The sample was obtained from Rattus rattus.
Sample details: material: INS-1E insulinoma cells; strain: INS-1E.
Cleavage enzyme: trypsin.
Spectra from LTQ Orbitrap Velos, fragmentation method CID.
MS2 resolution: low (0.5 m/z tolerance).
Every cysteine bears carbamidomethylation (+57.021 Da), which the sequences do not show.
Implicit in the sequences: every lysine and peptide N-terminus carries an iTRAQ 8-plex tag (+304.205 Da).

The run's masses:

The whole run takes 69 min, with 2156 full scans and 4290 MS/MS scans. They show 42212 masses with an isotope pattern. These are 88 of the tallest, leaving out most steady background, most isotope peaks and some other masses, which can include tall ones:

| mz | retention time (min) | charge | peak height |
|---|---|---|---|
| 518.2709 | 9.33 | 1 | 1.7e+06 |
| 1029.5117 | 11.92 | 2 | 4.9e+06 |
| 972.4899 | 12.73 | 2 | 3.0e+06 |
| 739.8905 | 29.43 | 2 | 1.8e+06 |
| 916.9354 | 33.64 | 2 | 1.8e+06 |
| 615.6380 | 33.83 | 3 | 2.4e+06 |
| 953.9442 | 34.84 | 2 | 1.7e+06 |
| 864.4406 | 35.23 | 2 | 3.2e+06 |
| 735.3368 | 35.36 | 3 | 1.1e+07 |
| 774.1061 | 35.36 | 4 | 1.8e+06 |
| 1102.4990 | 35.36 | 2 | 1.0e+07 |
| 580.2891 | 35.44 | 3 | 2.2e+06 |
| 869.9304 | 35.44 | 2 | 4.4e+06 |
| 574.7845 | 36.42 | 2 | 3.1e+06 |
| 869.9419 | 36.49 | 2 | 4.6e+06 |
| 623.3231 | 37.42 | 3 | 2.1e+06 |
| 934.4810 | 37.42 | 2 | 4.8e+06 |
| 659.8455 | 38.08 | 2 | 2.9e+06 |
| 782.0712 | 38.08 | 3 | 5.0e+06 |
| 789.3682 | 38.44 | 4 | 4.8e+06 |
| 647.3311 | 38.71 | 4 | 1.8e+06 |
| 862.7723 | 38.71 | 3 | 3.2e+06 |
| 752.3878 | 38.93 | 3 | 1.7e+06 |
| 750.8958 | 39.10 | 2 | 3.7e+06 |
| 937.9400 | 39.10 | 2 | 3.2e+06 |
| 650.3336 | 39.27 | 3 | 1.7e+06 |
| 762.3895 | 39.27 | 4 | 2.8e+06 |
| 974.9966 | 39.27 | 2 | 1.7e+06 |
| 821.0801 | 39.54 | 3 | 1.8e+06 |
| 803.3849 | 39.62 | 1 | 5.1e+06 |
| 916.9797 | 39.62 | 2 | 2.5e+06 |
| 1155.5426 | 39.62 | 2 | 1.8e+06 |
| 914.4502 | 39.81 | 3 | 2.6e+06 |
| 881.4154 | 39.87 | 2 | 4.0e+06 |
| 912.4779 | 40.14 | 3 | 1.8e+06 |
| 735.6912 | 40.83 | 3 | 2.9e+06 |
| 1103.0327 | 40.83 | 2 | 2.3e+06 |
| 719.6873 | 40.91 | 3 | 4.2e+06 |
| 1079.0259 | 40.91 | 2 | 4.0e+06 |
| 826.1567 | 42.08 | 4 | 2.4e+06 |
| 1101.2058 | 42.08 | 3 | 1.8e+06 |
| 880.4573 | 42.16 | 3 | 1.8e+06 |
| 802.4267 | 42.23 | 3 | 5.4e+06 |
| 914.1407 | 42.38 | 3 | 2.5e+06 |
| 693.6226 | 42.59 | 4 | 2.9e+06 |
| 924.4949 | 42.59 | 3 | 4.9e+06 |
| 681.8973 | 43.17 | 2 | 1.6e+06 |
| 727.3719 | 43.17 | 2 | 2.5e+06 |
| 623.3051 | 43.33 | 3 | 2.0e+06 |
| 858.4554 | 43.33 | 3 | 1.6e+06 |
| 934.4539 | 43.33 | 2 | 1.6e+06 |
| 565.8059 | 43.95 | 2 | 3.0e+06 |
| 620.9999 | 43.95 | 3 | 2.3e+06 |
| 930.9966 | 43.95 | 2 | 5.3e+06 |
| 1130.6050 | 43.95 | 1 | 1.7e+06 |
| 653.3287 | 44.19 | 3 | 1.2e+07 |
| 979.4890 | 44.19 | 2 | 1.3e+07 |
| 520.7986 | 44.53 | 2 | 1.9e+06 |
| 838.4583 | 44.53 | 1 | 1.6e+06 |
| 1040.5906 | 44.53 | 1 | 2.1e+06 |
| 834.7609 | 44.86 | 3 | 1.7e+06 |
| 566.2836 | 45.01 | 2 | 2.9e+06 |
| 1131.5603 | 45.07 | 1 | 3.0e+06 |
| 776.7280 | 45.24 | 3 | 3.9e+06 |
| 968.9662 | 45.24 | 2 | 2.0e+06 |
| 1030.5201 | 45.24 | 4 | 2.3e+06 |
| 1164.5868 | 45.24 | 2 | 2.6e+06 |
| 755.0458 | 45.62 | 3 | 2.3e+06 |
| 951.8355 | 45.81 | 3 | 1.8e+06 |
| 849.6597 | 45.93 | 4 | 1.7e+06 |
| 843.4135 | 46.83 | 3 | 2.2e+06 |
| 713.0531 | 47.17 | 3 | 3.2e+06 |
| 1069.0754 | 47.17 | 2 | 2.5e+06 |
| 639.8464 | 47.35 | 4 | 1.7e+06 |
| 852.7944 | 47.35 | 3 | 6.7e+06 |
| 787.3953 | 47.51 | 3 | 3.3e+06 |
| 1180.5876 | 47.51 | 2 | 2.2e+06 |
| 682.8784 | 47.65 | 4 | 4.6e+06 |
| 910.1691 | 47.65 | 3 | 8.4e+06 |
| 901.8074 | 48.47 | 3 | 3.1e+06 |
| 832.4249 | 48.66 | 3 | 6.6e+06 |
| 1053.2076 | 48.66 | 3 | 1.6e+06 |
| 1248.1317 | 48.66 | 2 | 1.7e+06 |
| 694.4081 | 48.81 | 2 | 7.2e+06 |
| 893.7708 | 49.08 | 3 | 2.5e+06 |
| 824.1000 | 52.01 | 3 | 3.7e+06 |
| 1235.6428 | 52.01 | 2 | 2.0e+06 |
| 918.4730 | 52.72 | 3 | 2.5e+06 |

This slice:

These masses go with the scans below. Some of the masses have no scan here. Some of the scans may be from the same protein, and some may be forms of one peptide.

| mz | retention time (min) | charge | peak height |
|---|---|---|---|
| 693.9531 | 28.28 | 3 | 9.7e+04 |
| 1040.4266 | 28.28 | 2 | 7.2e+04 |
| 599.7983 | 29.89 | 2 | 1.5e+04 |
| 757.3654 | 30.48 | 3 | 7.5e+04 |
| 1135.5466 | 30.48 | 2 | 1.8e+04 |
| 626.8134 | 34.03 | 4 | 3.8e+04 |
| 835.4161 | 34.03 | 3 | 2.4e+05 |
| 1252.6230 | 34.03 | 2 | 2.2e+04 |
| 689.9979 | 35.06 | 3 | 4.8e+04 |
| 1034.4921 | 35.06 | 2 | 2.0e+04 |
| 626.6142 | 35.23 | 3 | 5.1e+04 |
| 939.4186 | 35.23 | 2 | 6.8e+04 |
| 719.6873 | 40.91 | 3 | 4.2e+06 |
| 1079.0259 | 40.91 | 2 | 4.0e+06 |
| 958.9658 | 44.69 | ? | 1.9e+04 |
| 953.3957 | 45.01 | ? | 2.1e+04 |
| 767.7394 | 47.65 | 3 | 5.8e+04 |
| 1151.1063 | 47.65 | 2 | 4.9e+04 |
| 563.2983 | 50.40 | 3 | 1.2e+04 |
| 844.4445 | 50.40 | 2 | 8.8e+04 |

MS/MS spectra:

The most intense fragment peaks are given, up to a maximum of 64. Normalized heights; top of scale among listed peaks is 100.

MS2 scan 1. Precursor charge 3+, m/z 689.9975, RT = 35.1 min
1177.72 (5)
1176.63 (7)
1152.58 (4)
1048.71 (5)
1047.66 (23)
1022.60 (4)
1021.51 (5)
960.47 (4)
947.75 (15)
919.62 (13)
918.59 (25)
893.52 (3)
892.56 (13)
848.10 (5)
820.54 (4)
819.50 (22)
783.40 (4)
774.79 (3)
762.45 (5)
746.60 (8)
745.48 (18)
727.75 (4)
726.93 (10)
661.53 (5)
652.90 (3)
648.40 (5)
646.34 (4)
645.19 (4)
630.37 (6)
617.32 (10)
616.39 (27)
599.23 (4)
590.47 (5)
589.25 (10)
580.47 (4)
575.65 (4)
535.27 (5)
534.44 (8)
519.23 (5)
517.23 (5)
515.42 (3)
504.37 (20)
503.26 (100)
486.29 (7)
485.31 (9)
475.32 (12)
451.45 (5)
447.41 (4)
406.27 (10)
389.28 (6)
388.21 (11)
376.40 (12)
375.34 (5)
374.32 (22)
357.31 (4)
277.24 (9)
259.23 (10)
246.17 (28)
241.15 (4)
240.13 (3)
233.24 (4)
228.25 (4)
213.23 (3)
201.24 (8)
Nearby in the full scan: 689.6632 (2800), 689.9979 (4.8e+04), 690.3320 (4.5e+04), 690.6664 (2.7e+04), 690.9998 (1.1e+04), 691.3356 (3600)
Peaks accounted for: y2-18 (228.25) | y2 (246.17) | y3-17 (357.31) | y3 (374.32) | y3+i (375.34) | b1 (376.40) | b2 (475.32) | y4-18 (485.31) | y4 (503.26) | y4+i (504.37) | b3 or b8^2 (589.25) | y5 (616.39) | y5+i (617.32) | b10^2 (726.93) | y6 (745.48) | y6+i (746.60) | b5 (819.50) | b5+i (820.54) | b12^2 (848.10) | y7 (892.56) | y7+i (893.52) | b6 (918.59) | b6+i (919.62) | b14^2 (947.75) | y8 (1021.51) | y8+i (1022.60) | b7 (1047.66) | b7+i (1048.71) | b8 (1176.63) | b8+i (1177.72)
ID: AVNDDVEEM[+15.9949]EIEQAR (confidence 99%)
From: Bromodomain adjacent to zinc finger domain protein 1A (Baz1a, F1M4U9, Rattus norvegicus)

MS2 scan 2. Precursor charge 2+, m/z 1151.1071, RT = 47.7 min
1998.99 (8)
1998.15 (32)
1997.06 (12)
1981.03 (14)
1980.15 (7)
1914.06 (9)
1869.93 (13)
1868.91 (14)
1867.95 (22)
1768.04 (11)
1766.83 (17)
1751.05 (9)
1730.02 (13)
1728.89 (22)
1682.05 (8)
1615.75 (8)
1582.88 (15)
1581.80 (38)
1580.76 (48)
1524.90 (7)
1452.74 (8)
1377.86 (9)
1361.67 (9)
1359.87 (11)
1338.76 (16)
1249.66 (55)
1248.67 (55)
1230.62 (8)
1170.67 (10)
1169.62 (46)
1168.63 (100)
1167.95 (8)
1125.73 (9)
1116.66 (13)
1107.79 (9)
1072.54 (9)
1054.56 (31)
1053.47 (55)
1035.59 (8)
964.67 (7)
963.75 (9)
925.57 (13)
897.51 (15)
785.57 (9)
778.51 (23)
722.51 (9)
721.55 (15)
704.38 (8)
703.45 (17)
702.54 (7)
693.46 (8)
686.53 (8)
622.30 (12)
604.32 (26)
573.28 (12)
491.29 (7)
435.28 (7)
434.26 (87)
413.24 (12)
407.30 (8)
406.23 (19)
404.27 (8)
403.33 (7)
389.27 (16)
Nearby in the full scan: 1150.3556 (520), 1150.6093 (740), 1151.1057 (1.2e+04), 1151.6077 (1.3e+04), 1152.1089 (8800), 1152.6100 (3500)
Peaks accounted for: y3 (389.27) | a1 (406.23) | b1 (434.26) | b1+i (435.28) | y5 (573.28) | b3-18 (604.32) | b3 (622.30) | y6 (686.53) | a4 (693.46) | b4-18 (703.45) | b4-18+i (704.38) | b4 (721.55) | b4+i (722.51) | b5 (778.51) | a6 (897.51) | b6 (925.57) | y8 (963.75) | b7-18 (1035.59) | b7 (1053.47) | b7+i (1054.56) | y10-17 (1116.66) | b8 (1168.63) | b8+i (1169.62) | y11-18 (1230.62) | y11 (1248.67) | b10 (1338.76) | b11 (1452.74) | y14 (1580.76) | y14+i (1581.80) | b12 (1615.75) | b13 (1728.89) | b13+i (1730.02) | y16 (1766.83) | y17 (1867.95) | y17+i (1868.91)
ID: ETSVGFQN[+0.9840]GLNYIAIDVR (confidence 95%)
From: Insulin receptor substrate 2 (Irs2, F1MAL5, Rattus norvegicus)

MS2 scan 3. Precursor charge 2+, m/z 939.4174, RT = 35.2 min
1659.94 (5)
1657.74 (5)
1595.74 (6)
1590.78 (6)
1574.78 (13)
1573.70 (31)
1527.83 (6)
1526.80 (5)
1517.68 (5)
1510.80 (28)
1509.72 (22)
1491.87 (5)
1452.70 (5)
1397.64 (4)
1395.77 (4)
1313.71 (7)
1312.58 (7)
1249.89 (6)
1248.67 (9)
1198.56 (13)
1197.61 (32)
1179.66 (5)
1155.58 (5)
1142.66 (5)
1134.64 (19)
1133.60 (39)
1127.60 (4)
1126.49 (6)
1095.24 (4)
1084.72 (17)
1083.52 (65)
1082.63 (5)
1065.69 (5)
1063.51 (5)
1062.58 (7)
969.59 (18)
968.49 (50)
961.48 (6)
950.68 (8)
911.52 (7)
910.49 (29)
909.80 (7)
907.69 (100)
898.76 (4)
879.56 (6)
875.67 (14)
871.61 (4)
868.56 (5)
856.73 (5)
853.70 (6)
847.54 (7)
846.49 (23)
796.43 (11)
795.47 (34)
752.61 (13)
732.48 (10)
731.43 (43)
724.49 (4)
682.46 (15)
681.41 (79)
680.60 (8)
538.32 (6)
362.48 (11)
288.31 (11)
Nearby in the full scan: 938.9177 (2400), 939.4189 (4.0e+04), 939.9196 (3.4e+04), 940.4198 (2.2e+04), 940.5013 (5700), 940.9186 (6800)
Peaks accounted for: y2 (288.31) | b1 (362.48) | a3 (538.32) | b4 (681.41) | b4+i (682.46) | b5 (752.61) | y6 (795.47) | y6+i (796.43) | b6 (853.70) | y7 (910.49) | y7+i (911.52) | b7-18 (950.68) | b7 (968.49) | b7+i (969.59) | b8-18 (1065.69) | b8 (1083.52) | y9 (1126.49) | y9+i (1127.60) | y10-18 (1179.66) | y10 (1197.61) | y10+i (1198.56) | y11 (1312.58) | b12 (1590.78)
ID: GGFDATDDACM[+15.9949]ELR (confidence 99%)
From: Bromodomain adjacent to zinc finger domain protein 1A (Baz1a, F1M4U9, Rattus norvegicus)

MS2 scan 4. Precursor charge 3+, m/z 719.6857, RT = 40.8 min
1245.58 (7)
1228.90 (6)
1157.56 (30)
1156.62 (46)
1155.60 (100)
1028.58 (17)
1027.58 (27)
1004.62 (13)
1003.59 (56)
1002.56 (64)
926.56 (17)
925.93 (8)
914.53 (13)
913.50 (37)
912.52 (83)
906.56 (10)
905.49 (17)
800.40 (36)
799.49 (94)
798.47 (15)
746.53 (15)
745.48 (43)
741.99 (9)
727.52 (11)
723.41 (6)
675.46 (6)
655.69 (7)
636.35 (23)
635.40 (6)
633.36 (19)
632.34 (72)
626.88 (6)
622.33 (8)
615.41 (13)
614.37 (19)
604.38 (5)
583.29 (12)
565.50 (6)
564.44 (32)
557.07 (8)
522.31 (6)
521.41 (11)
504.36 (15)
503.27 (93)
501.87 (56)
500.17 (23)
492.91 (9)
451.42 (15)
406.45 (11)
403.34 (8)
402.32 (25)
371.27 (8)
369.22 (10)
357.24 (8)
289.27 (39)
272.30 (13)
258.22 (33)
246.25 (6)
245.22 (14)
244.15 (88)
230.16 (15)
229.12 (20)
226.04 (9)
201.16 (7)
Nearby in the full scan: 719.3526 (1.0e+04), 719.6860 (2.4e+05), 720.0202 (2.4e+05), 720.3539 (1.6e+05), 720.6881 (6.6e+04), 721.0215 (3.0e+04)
Peaks accounted for: y2 (289.27) | y3 (402.32) | y3+i (403.34) | b1 (406.45) | y8-18^2 (492.91) | y8^2 (501.87) | y4 (503.27) | y4+i (504.36) | b2 (521.41) | y9-18^2 (557.07) | y5-18 or y10-18^2 (614.37) | b8^2 (626.88) | y5 (632.34) | y5+i (633.36) | b3 (636.35) | y6-18 (727.52) | y6 (745.48) | y6+i (746.53) | b4 (799.49) | b4+i (800.40) | y7 (905.49) | y7+i (906.56) | b5 (912.52) | b5+i (913.50) | b13-18^2 (925.93) | y8 (1002.56) | b6 (1027.58) | b6+i (1028.58) | b7 (1155.60) | b7+i (1156.62) | y10 (1245.58)
ID: TDDYLDQPCLETINR (confidence 99%)
From: Rab GDP dissociation inhibitor alpha (Gdi1, P50398, Rattus norvegicus)

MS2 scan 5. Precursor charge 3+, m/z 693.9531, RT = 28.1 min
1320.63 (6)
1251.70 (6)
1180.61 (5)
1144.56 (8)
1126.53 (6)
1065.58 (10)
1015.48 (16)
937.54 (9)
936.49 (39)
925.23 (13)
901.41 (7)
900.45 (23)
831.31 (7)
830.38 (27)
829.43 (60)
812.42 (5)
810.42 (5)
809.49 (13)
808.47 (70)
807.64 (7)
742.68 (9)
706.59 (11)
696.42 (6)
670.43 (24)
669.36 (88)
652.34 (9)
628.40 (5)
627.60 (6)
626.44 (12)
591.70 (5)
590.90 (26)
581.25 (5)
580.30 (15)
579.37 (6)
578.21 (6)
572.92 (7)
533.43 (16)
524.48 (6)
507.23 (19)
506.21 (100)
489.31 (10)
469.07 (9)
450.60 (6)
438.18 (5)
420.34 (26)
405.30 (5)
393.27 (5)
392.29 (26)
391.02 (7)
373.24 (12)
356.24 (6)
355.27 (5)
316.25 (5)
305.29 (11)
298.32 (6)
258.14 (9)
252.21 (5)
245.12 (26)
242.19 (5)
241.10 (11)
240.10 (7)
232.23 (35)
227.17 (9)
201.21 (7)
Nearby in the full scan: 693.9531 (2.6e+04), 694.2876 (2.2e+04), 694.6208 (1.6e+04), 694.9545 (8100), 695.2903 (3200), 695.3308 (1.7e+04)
Peaks accounted for: y2 (232.23) | y3 (392.29) | y3+i (393.27) | b1 (420.34) | y4-17 (489.31) | y4 (506.21) | y4+i (507.23) | b6^2 (533.43) | y9^2 (572.92) | b2 (580.30) | b2+i (581.25) | b7^2 (590.90) | b8^2 (626.44) | y5-17 (652.34) | y5 (669.36) | y5+i (670.43) | b9^2 (706.59) | b4 (808.47) | b4+i (809.49) | y6-17 (812.42) | y6 (829.43) | y6+i (830.38) | y7 (900.45) | y7+i (901.41) | b12^2 (925.23) | b5 (936.49) | b5+i (937.54) | y8 (1015.48) | b6 (1065.58) | y9-18 (1126.53) | y9 (1144.56) | b7 (1180.61) | b8 (1251.70)
ID: DCDLQEDACYNCGR (confidence 99%)
From: CCHC-type zinc finger nucleic acid binding protein (Cnbp, P62634, Rattus norvegicus)

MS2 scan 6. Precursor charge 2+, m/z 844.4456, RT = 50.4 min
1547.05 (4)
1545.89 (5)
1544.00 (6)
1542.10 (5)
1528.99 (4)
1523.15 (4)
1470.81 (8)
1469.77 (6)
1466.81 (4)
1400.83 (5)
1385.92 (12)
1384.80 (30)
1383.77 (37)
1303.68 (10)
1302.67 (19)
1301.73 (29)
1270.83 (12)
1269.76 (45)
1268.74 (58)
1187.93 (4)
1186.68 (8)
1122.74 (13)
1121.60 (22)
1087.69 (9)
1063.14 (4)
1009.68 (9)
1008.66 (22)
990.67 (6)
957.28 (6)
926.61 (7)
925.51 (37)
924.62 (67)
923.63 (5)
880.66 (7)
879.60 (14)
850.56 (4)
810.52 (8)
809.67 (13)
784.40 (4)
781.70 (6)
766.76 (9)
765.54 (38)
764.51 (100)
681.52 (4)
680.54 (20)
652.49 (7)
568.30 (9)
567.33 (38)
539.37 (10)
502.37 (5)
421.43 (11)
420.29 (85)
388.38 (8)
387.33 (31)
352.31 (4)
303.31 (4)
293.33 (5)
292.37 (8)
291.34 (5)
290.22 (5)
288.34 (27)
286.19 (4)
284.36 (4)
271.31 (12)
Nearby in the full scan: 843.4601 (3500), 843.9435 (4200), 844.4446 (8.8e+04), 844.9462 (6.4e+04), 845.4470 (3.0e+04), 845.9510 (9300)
Peaks accounted for: y2-17 (271.31) | y2 (288.34) | y5-18^2 (292.37) | y3 (387.33) | y3+i (388.38) | b1 (420.29) | b1+i (421.43) | y4 (502.37) | a2 (539.37) | b2 (567.33) | b2+i (568.30) | a3 (652.49) | b3 (680.54) | b3+i (681.52) | y6 (764.51) | y6+i (765.54) | b4 (809.67) | b4+i (810.52) | y7 (879.60) | y7+i (880.66) | b5 (924.62) | b5+i (925.51) | y8-18 (990.67) | y8 (1008.66) | y8+i (1009.68) | b6 (1087.69) | y9 (1121.60) | y9+i (1122.74) | b7 (1186.68) | y10 (1268.74) | y10+i (1269.76) | b8 (1301.73) | b8+i (1302.67) | b9 (1400.83)
ID: DFIEDYVDVLR (confidence 99%)
From: Bromodomain adjacent to zinc finger domain protein 1A (Baz1a, F1M4U9, Rattus norvegicus)

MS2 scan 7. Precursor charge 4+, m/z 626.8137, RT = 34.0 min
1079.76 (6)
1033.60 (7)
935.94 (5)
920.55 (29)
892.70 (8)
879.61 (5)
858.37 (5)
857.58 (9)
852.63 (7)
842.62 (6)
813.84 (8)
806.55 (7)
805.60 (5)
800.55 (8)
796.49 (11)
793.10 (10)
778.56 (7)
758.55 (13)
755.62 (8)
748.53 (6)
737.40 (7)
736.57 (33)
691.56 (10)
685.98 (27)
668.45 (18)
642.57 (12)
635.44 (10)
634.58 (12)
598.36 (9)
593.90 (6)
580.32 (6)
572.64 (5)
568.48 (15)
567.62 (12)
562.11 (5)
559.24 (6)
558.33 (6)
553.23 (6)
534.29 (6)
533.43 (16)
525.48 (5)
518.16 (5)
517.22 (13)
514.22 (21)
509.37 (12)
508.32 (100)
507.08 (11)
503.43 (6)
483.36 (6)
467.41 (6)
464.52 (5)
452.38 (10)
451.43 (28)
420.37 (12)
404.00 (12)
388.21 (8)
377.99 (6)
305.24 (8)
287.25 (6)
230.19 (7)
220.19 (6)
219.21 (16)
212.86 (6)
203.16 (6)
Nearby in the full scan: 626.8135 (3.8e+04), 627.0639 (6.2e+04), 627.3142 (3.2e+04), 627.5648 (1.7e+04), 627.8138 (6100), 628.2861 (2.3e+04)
Peaks accounted for: b1 (420.37) | y1 (451.43) | y1+i (452.38) | y2 (508.32) | y2+i (509.37) | b2 (533.43) | b2+i (534.29) | y9^2 (593.90) | b3 (634.58) | y10^2 (642.57) | y3 (668.45) | y11^2 (685.98) | b4 (691.56) | y12^2 (736.57) | b5 (748.53) | y4 (755.62) | y13^2 (793.10) | b14^2 (796.49) | b6 (805.60) | y5 (842.62) | b7 (920.55) | y17^2 (935.94) | b8 (1033.60)
ID: DLTGGGDLTSPDASASSCGK (confidence 99%)
From: Neurabin-1 (Ppp1r9a, O35867, Rattus norvegicus)

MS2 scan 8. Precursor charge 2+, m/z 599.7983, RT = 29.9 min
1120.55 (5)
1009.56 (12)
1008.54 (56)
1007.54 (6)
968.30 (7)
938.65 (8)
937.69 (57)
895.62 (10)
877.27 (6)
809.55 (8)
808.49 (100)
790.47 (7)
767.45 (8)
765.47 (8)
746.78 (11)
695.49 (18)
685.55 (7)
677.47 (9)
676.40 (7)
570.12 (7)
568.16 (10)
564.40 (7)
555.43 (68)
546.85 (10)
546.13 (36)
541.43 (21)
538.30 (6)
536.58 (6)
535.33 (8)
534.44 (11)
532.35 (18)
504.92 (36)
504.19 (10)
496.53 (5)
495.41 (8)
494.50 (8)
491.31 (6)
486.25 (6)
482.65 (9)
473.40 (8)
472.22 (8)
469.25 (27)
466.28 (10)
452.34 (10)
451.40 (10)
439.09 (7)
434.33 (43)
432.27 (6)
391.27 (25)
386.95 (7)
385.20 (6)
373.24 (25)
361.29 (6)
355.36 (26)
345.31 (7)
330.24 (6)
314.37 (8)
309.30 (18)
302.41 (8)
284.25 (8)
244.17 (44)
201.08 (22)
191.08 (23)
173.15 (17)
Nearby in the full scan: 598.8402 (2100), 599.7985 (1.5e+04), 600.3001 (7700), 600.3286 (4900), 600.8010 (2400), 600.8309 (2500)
Peaks accounted for: y2-18 (173.15) | y2 (191.08) | y3-18 (244.17) | y4-18 (373.24) | y4 (391.27) | b1 (434.33) | y5-18 (486.25) | y5 (504.19) | b3-18 (677.47) | b3 (695.49) | y7 (765.47) | b4-18 (790.47) | b4 (808.49) | b4+i (809.55) | b5 (937.69) | b5+i (938.65) | b6 (1008.54) | b6+i (1009.56)
ID: ECTIEATA (confidence 98%)
From: CCHC-type zinc finger nucleic acid binding protein (Cnbp, P62634, Rattus norvegicus)

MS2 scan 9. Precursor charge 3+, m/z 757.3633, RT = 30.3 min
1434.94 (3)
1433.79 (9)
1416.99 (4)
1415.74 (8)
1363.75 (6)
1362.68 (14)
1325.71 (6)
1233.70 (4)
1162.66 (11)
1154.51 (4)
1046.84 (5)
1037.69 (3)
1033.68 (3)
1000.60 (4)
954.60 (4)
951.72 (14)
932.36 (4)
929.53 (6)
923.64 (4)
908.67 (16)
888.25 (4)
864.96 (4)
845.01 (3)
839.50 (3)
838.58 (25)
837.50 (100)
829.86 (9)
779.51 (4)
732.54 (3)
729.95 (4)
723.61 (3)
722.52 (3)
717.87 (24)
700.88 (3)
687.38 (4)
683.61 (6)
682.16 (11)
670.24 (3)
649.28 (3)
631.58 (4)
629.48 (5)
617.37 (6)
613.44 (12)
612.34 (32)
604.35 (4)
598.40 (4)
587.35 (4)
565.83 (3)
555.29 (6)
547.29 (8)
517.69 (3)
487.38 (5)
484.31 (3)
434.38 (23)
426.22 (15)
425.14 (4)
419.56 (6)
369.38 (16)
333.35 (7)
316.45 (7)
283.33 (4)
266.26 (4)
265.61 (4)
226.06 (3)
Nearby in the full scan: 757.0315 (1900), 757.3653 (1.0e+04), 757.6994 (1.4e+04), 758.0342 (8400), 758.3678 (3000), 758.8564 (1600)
Peaks accounted for: y3 (369.38) | y4 (426.22) | b1 (434.38) | b2 (547.29) | y5 (555.29) | b3 (604.35) | y6 (612.34) | y6+i (613.44) | b10^2 (682.16) | y8-18 (722.52) | b4 (732.54) | b14^2 (829.86) | y9 (837.50) | y9+i (838.58) | y10 (908.67) | b17^2 (951.72) | b7 (1033.68) | y11 (1037.69) | b8 (1162.66) | b9 (1233.70) | b10 (1362.68) | b10+i (1363.75) | b11-18 (1415.74) | b11 (1433.79) | b11+i (1434.94)
ID: ELGQDGEEAEAPGAGEGPPR (confidence 99%)
From: Negative elongation factor E (Nelfe, A0A8J8XR86, Rattus norvegicus)

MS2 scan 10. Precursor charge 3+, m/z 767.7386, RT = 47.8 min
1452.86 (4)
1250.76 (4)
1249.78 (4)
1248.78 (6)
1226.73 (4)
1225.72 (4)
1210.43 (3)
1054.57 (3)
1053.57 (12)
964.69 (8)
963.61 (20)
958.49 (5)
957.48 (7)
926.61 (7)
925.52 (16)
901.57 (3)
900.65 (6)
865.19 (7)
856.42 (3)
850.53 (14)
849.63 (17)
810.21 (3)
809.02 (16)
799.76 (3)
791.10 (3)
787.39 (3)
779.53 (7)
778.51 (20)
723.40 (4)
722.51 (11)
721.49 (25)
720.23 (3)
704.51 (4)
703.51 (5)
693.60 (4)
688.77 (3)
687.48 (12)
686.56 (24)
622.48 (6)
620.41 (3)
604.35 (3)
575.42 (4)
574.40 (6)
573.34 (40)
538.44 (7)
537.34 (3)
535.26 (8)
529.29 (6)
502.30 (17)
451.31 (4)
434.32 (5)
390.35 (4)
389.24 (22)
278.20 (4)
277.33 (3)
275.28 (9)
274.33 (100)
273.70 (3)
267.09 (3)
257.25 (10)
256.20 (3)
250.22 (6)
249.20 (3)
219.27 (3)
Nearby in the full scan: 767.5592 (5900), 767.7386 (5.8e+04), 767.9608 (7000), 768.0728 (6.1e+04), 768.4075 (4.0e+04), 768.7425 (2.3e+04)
Same neutral mass as scan 2, at another charge and at about the same time. Recurring here: scan 2's b6, b7, b11, y3, y5, y6, y8 and y11.
Peaks accounted for: y2-18 (256.20) | y2-17 (257.25) | y2 (274.33) | y3 (389.24) | y3+i (390.35) | b1 (434.32) | y4 (502.30) | b2 (535.26) | y5 (573.34) | y5+i (574.40) | b3 (622.48) | y6 (686.56) | y6+i (687.48) | b4-18 (703.51) | b4 (721.49) | b4+i (722.51) | b5 (778.51) | b5+i (779.53) | y14^2 (791.10) | y7 (849.63) | b13^2 (865.19) | b14^2 (900.65) | b6 (925.52) | b6+i (926.61) | y8 (963.61) | y8+i (964.69) | b7 (1053.57) | b7+i (1054.57) | b9 (1225.72) | y11 (1248.78) | y11+i (1249.78) | b11 (1452.86)
ID: ETSVGFQN[+0.9840]GLNYIAIDVR (confidence 90%)
From: Insulin receptor substrate 2 (Irs2, F1MAL5, Rattus norvegicus)

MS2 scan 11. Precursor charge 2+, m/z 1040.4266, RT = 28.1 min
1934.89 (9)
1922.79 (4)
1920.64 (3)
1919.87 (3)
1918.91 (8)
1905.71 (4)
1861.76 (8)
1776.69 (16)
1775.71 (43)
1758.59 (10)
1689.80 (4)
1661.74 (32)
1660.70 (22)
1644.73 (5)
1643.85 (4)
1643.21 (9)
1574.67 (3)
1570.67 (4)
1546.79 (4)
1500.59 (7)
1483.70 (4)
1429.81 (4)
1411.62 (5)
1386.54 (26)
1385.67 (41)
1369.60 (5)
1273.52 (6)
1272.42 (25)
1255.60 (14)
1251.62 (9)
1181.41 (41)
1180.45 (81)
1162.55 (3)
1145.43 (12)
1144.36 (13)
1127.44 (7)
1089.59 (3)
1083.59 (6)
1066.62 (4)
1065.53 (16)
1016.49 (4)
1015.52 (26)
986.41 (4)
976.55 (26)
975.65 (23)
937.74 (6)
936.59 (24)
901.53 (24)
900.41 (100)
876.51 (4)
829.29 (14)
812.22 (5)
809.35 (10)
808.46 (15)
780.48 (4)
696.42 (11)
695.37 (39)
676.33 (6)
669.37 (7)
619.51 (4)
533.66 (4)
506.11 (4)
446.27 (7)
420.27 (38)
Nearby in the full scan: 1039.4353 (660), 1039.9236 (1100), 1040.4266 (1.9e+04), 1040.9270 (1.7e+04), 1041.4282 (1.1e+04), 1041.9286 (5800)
Same neutral mass as scan 5, at another charge and at about the same time. Recurring here: scan 5's b7, b8, y4, y5, y6, y7, y8 and y9.
Peaks accounted for: b1 (420.27) | y4 (506.11) | y5 (669.37) | b3 (695.37) | b3+i (696.42) | a4 (780.48) | b4 (808.46) | b4+i (809.35) | y6-17 (812.22) | y6 (829.29) | y7 (900.41) | y7+i (901.53) | b5 (936.59) | b5+i (937.74) | y8 (1015.52) | y8+i (1016.49) | b6 (1065.53) | b6+i (1066.62) | y9-17 (1127.44) | y9 (1144.36) | b7-18 (1162.55) | b7 (1180.45) | b7+i (1181.41) | b8 (1251.62) | y10-17 (1255.60) | y10 (1272.42) | y10+i (1273.52) | y11 (1385.67) | y11+i (1386.54) | b9 (1411.62) | y12-17 (1483.70) | y12 (1500.59) | a10 (1546.79) | b10 (1574.67) | y13-17 (1643.85) | y13 (1660.70) | b13 (1905.71)
ID: DCDLQEDACYNCGR (confidence 99%)
From: CCHC-type zinc finger nucleic acid binding protein (Cnbp, P62634, Rattus norvegicus)

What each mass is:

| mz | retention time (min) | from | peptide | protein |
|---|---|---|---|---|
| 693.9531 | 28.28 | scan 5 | DCDLQEDACYNCGR | Cnbp |
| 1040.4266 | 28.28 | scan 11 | DCDLQEDACYNCGR | Cnbp |
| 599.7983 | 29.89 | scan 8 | ECTIEATA | Cnbp |
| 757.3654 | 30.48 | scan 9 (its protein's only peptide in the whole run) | ELGQDGEEAEAPGAGEGPPR | Nelfe (rests on one peptide) |
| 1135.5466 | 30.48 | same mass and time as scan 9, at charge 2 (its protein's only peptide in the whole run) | ELGQDGEEAEAPGAGEGPPR | Nelfe (rests on one peptide) |
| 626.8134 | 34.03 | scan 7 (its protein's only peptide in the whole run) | DLTGGGDLTSPDASASSCGK | Ppp1r9a (rests on one peptide) |
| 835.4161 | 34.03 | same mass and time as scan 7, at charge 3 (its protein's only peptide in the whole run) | DLTGGGDLTSPDASASSCGK | Ppp1r9a (rests on one peptide) |
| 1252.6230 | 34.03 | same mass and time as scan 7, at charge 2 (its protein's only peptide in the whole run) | DLTGGGDLTSPDASASSCGK | Ppp1r9a (rests on one peptide) |
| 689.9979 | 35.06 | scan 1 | AVNDDVEEM[+15.9949]EIEQAR | Baz1a |
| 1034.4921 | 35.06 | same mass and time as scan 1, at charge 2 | AVNDDVEEM[+15.9949]EIEQAR | Baz1a |
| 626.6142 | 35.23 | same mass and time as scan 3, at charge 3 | GGFDATDDACM[+15.9949]ELR | Baz1a |
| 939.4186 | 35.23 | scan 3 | GGFDATDDACM[+15.9949]ELR | Baz1a |
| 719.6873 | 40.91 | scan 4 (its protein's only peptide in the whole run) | TDDYLDQPCLETINR | Gdi1 (rests on one peptide) |
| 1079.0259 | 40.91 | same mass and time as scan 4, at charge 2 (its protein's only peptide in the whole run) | TDDYLDQPCLETINR | Gdi1 (rests on one peptide) |
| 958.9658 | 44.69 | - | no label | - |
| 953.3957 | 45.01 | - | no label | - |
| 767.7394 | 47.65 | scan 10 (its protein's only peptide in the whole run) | ETSVGFQN[+0.9840]GLNYIAIDVR | Irs2 (rests on one peptide) |
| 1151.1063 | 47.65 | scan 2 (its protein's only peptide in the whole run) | ETSVGFQN[+0.9840]GLNYIAIDVR | Irs2 (rests on one peptide) |
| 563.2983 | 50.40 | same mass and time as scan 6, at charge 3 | DFIEDYVDVLR | Baz1a |
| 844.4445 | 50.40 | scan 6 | DFIEDYVDVLR | Baz1a |

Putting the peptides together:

- Scans 1, 3 and 6: 3 peptides of Bromodomain adjacent to zinc finger domain protein 1A (Baz1a, F1M4U9, Rattus norvegicus). These scans cover residues 577-590, 632-642 and 1028-1042 of its 1553 residues.
- Scans 5, 8 and 11: 2 peptides of CCHC-type zinc finger nucleic acid binding protein (Cnbp, P62634, Rattus norvegicus). These scans cover residues 66-79 and 170-177 of its 177 residues.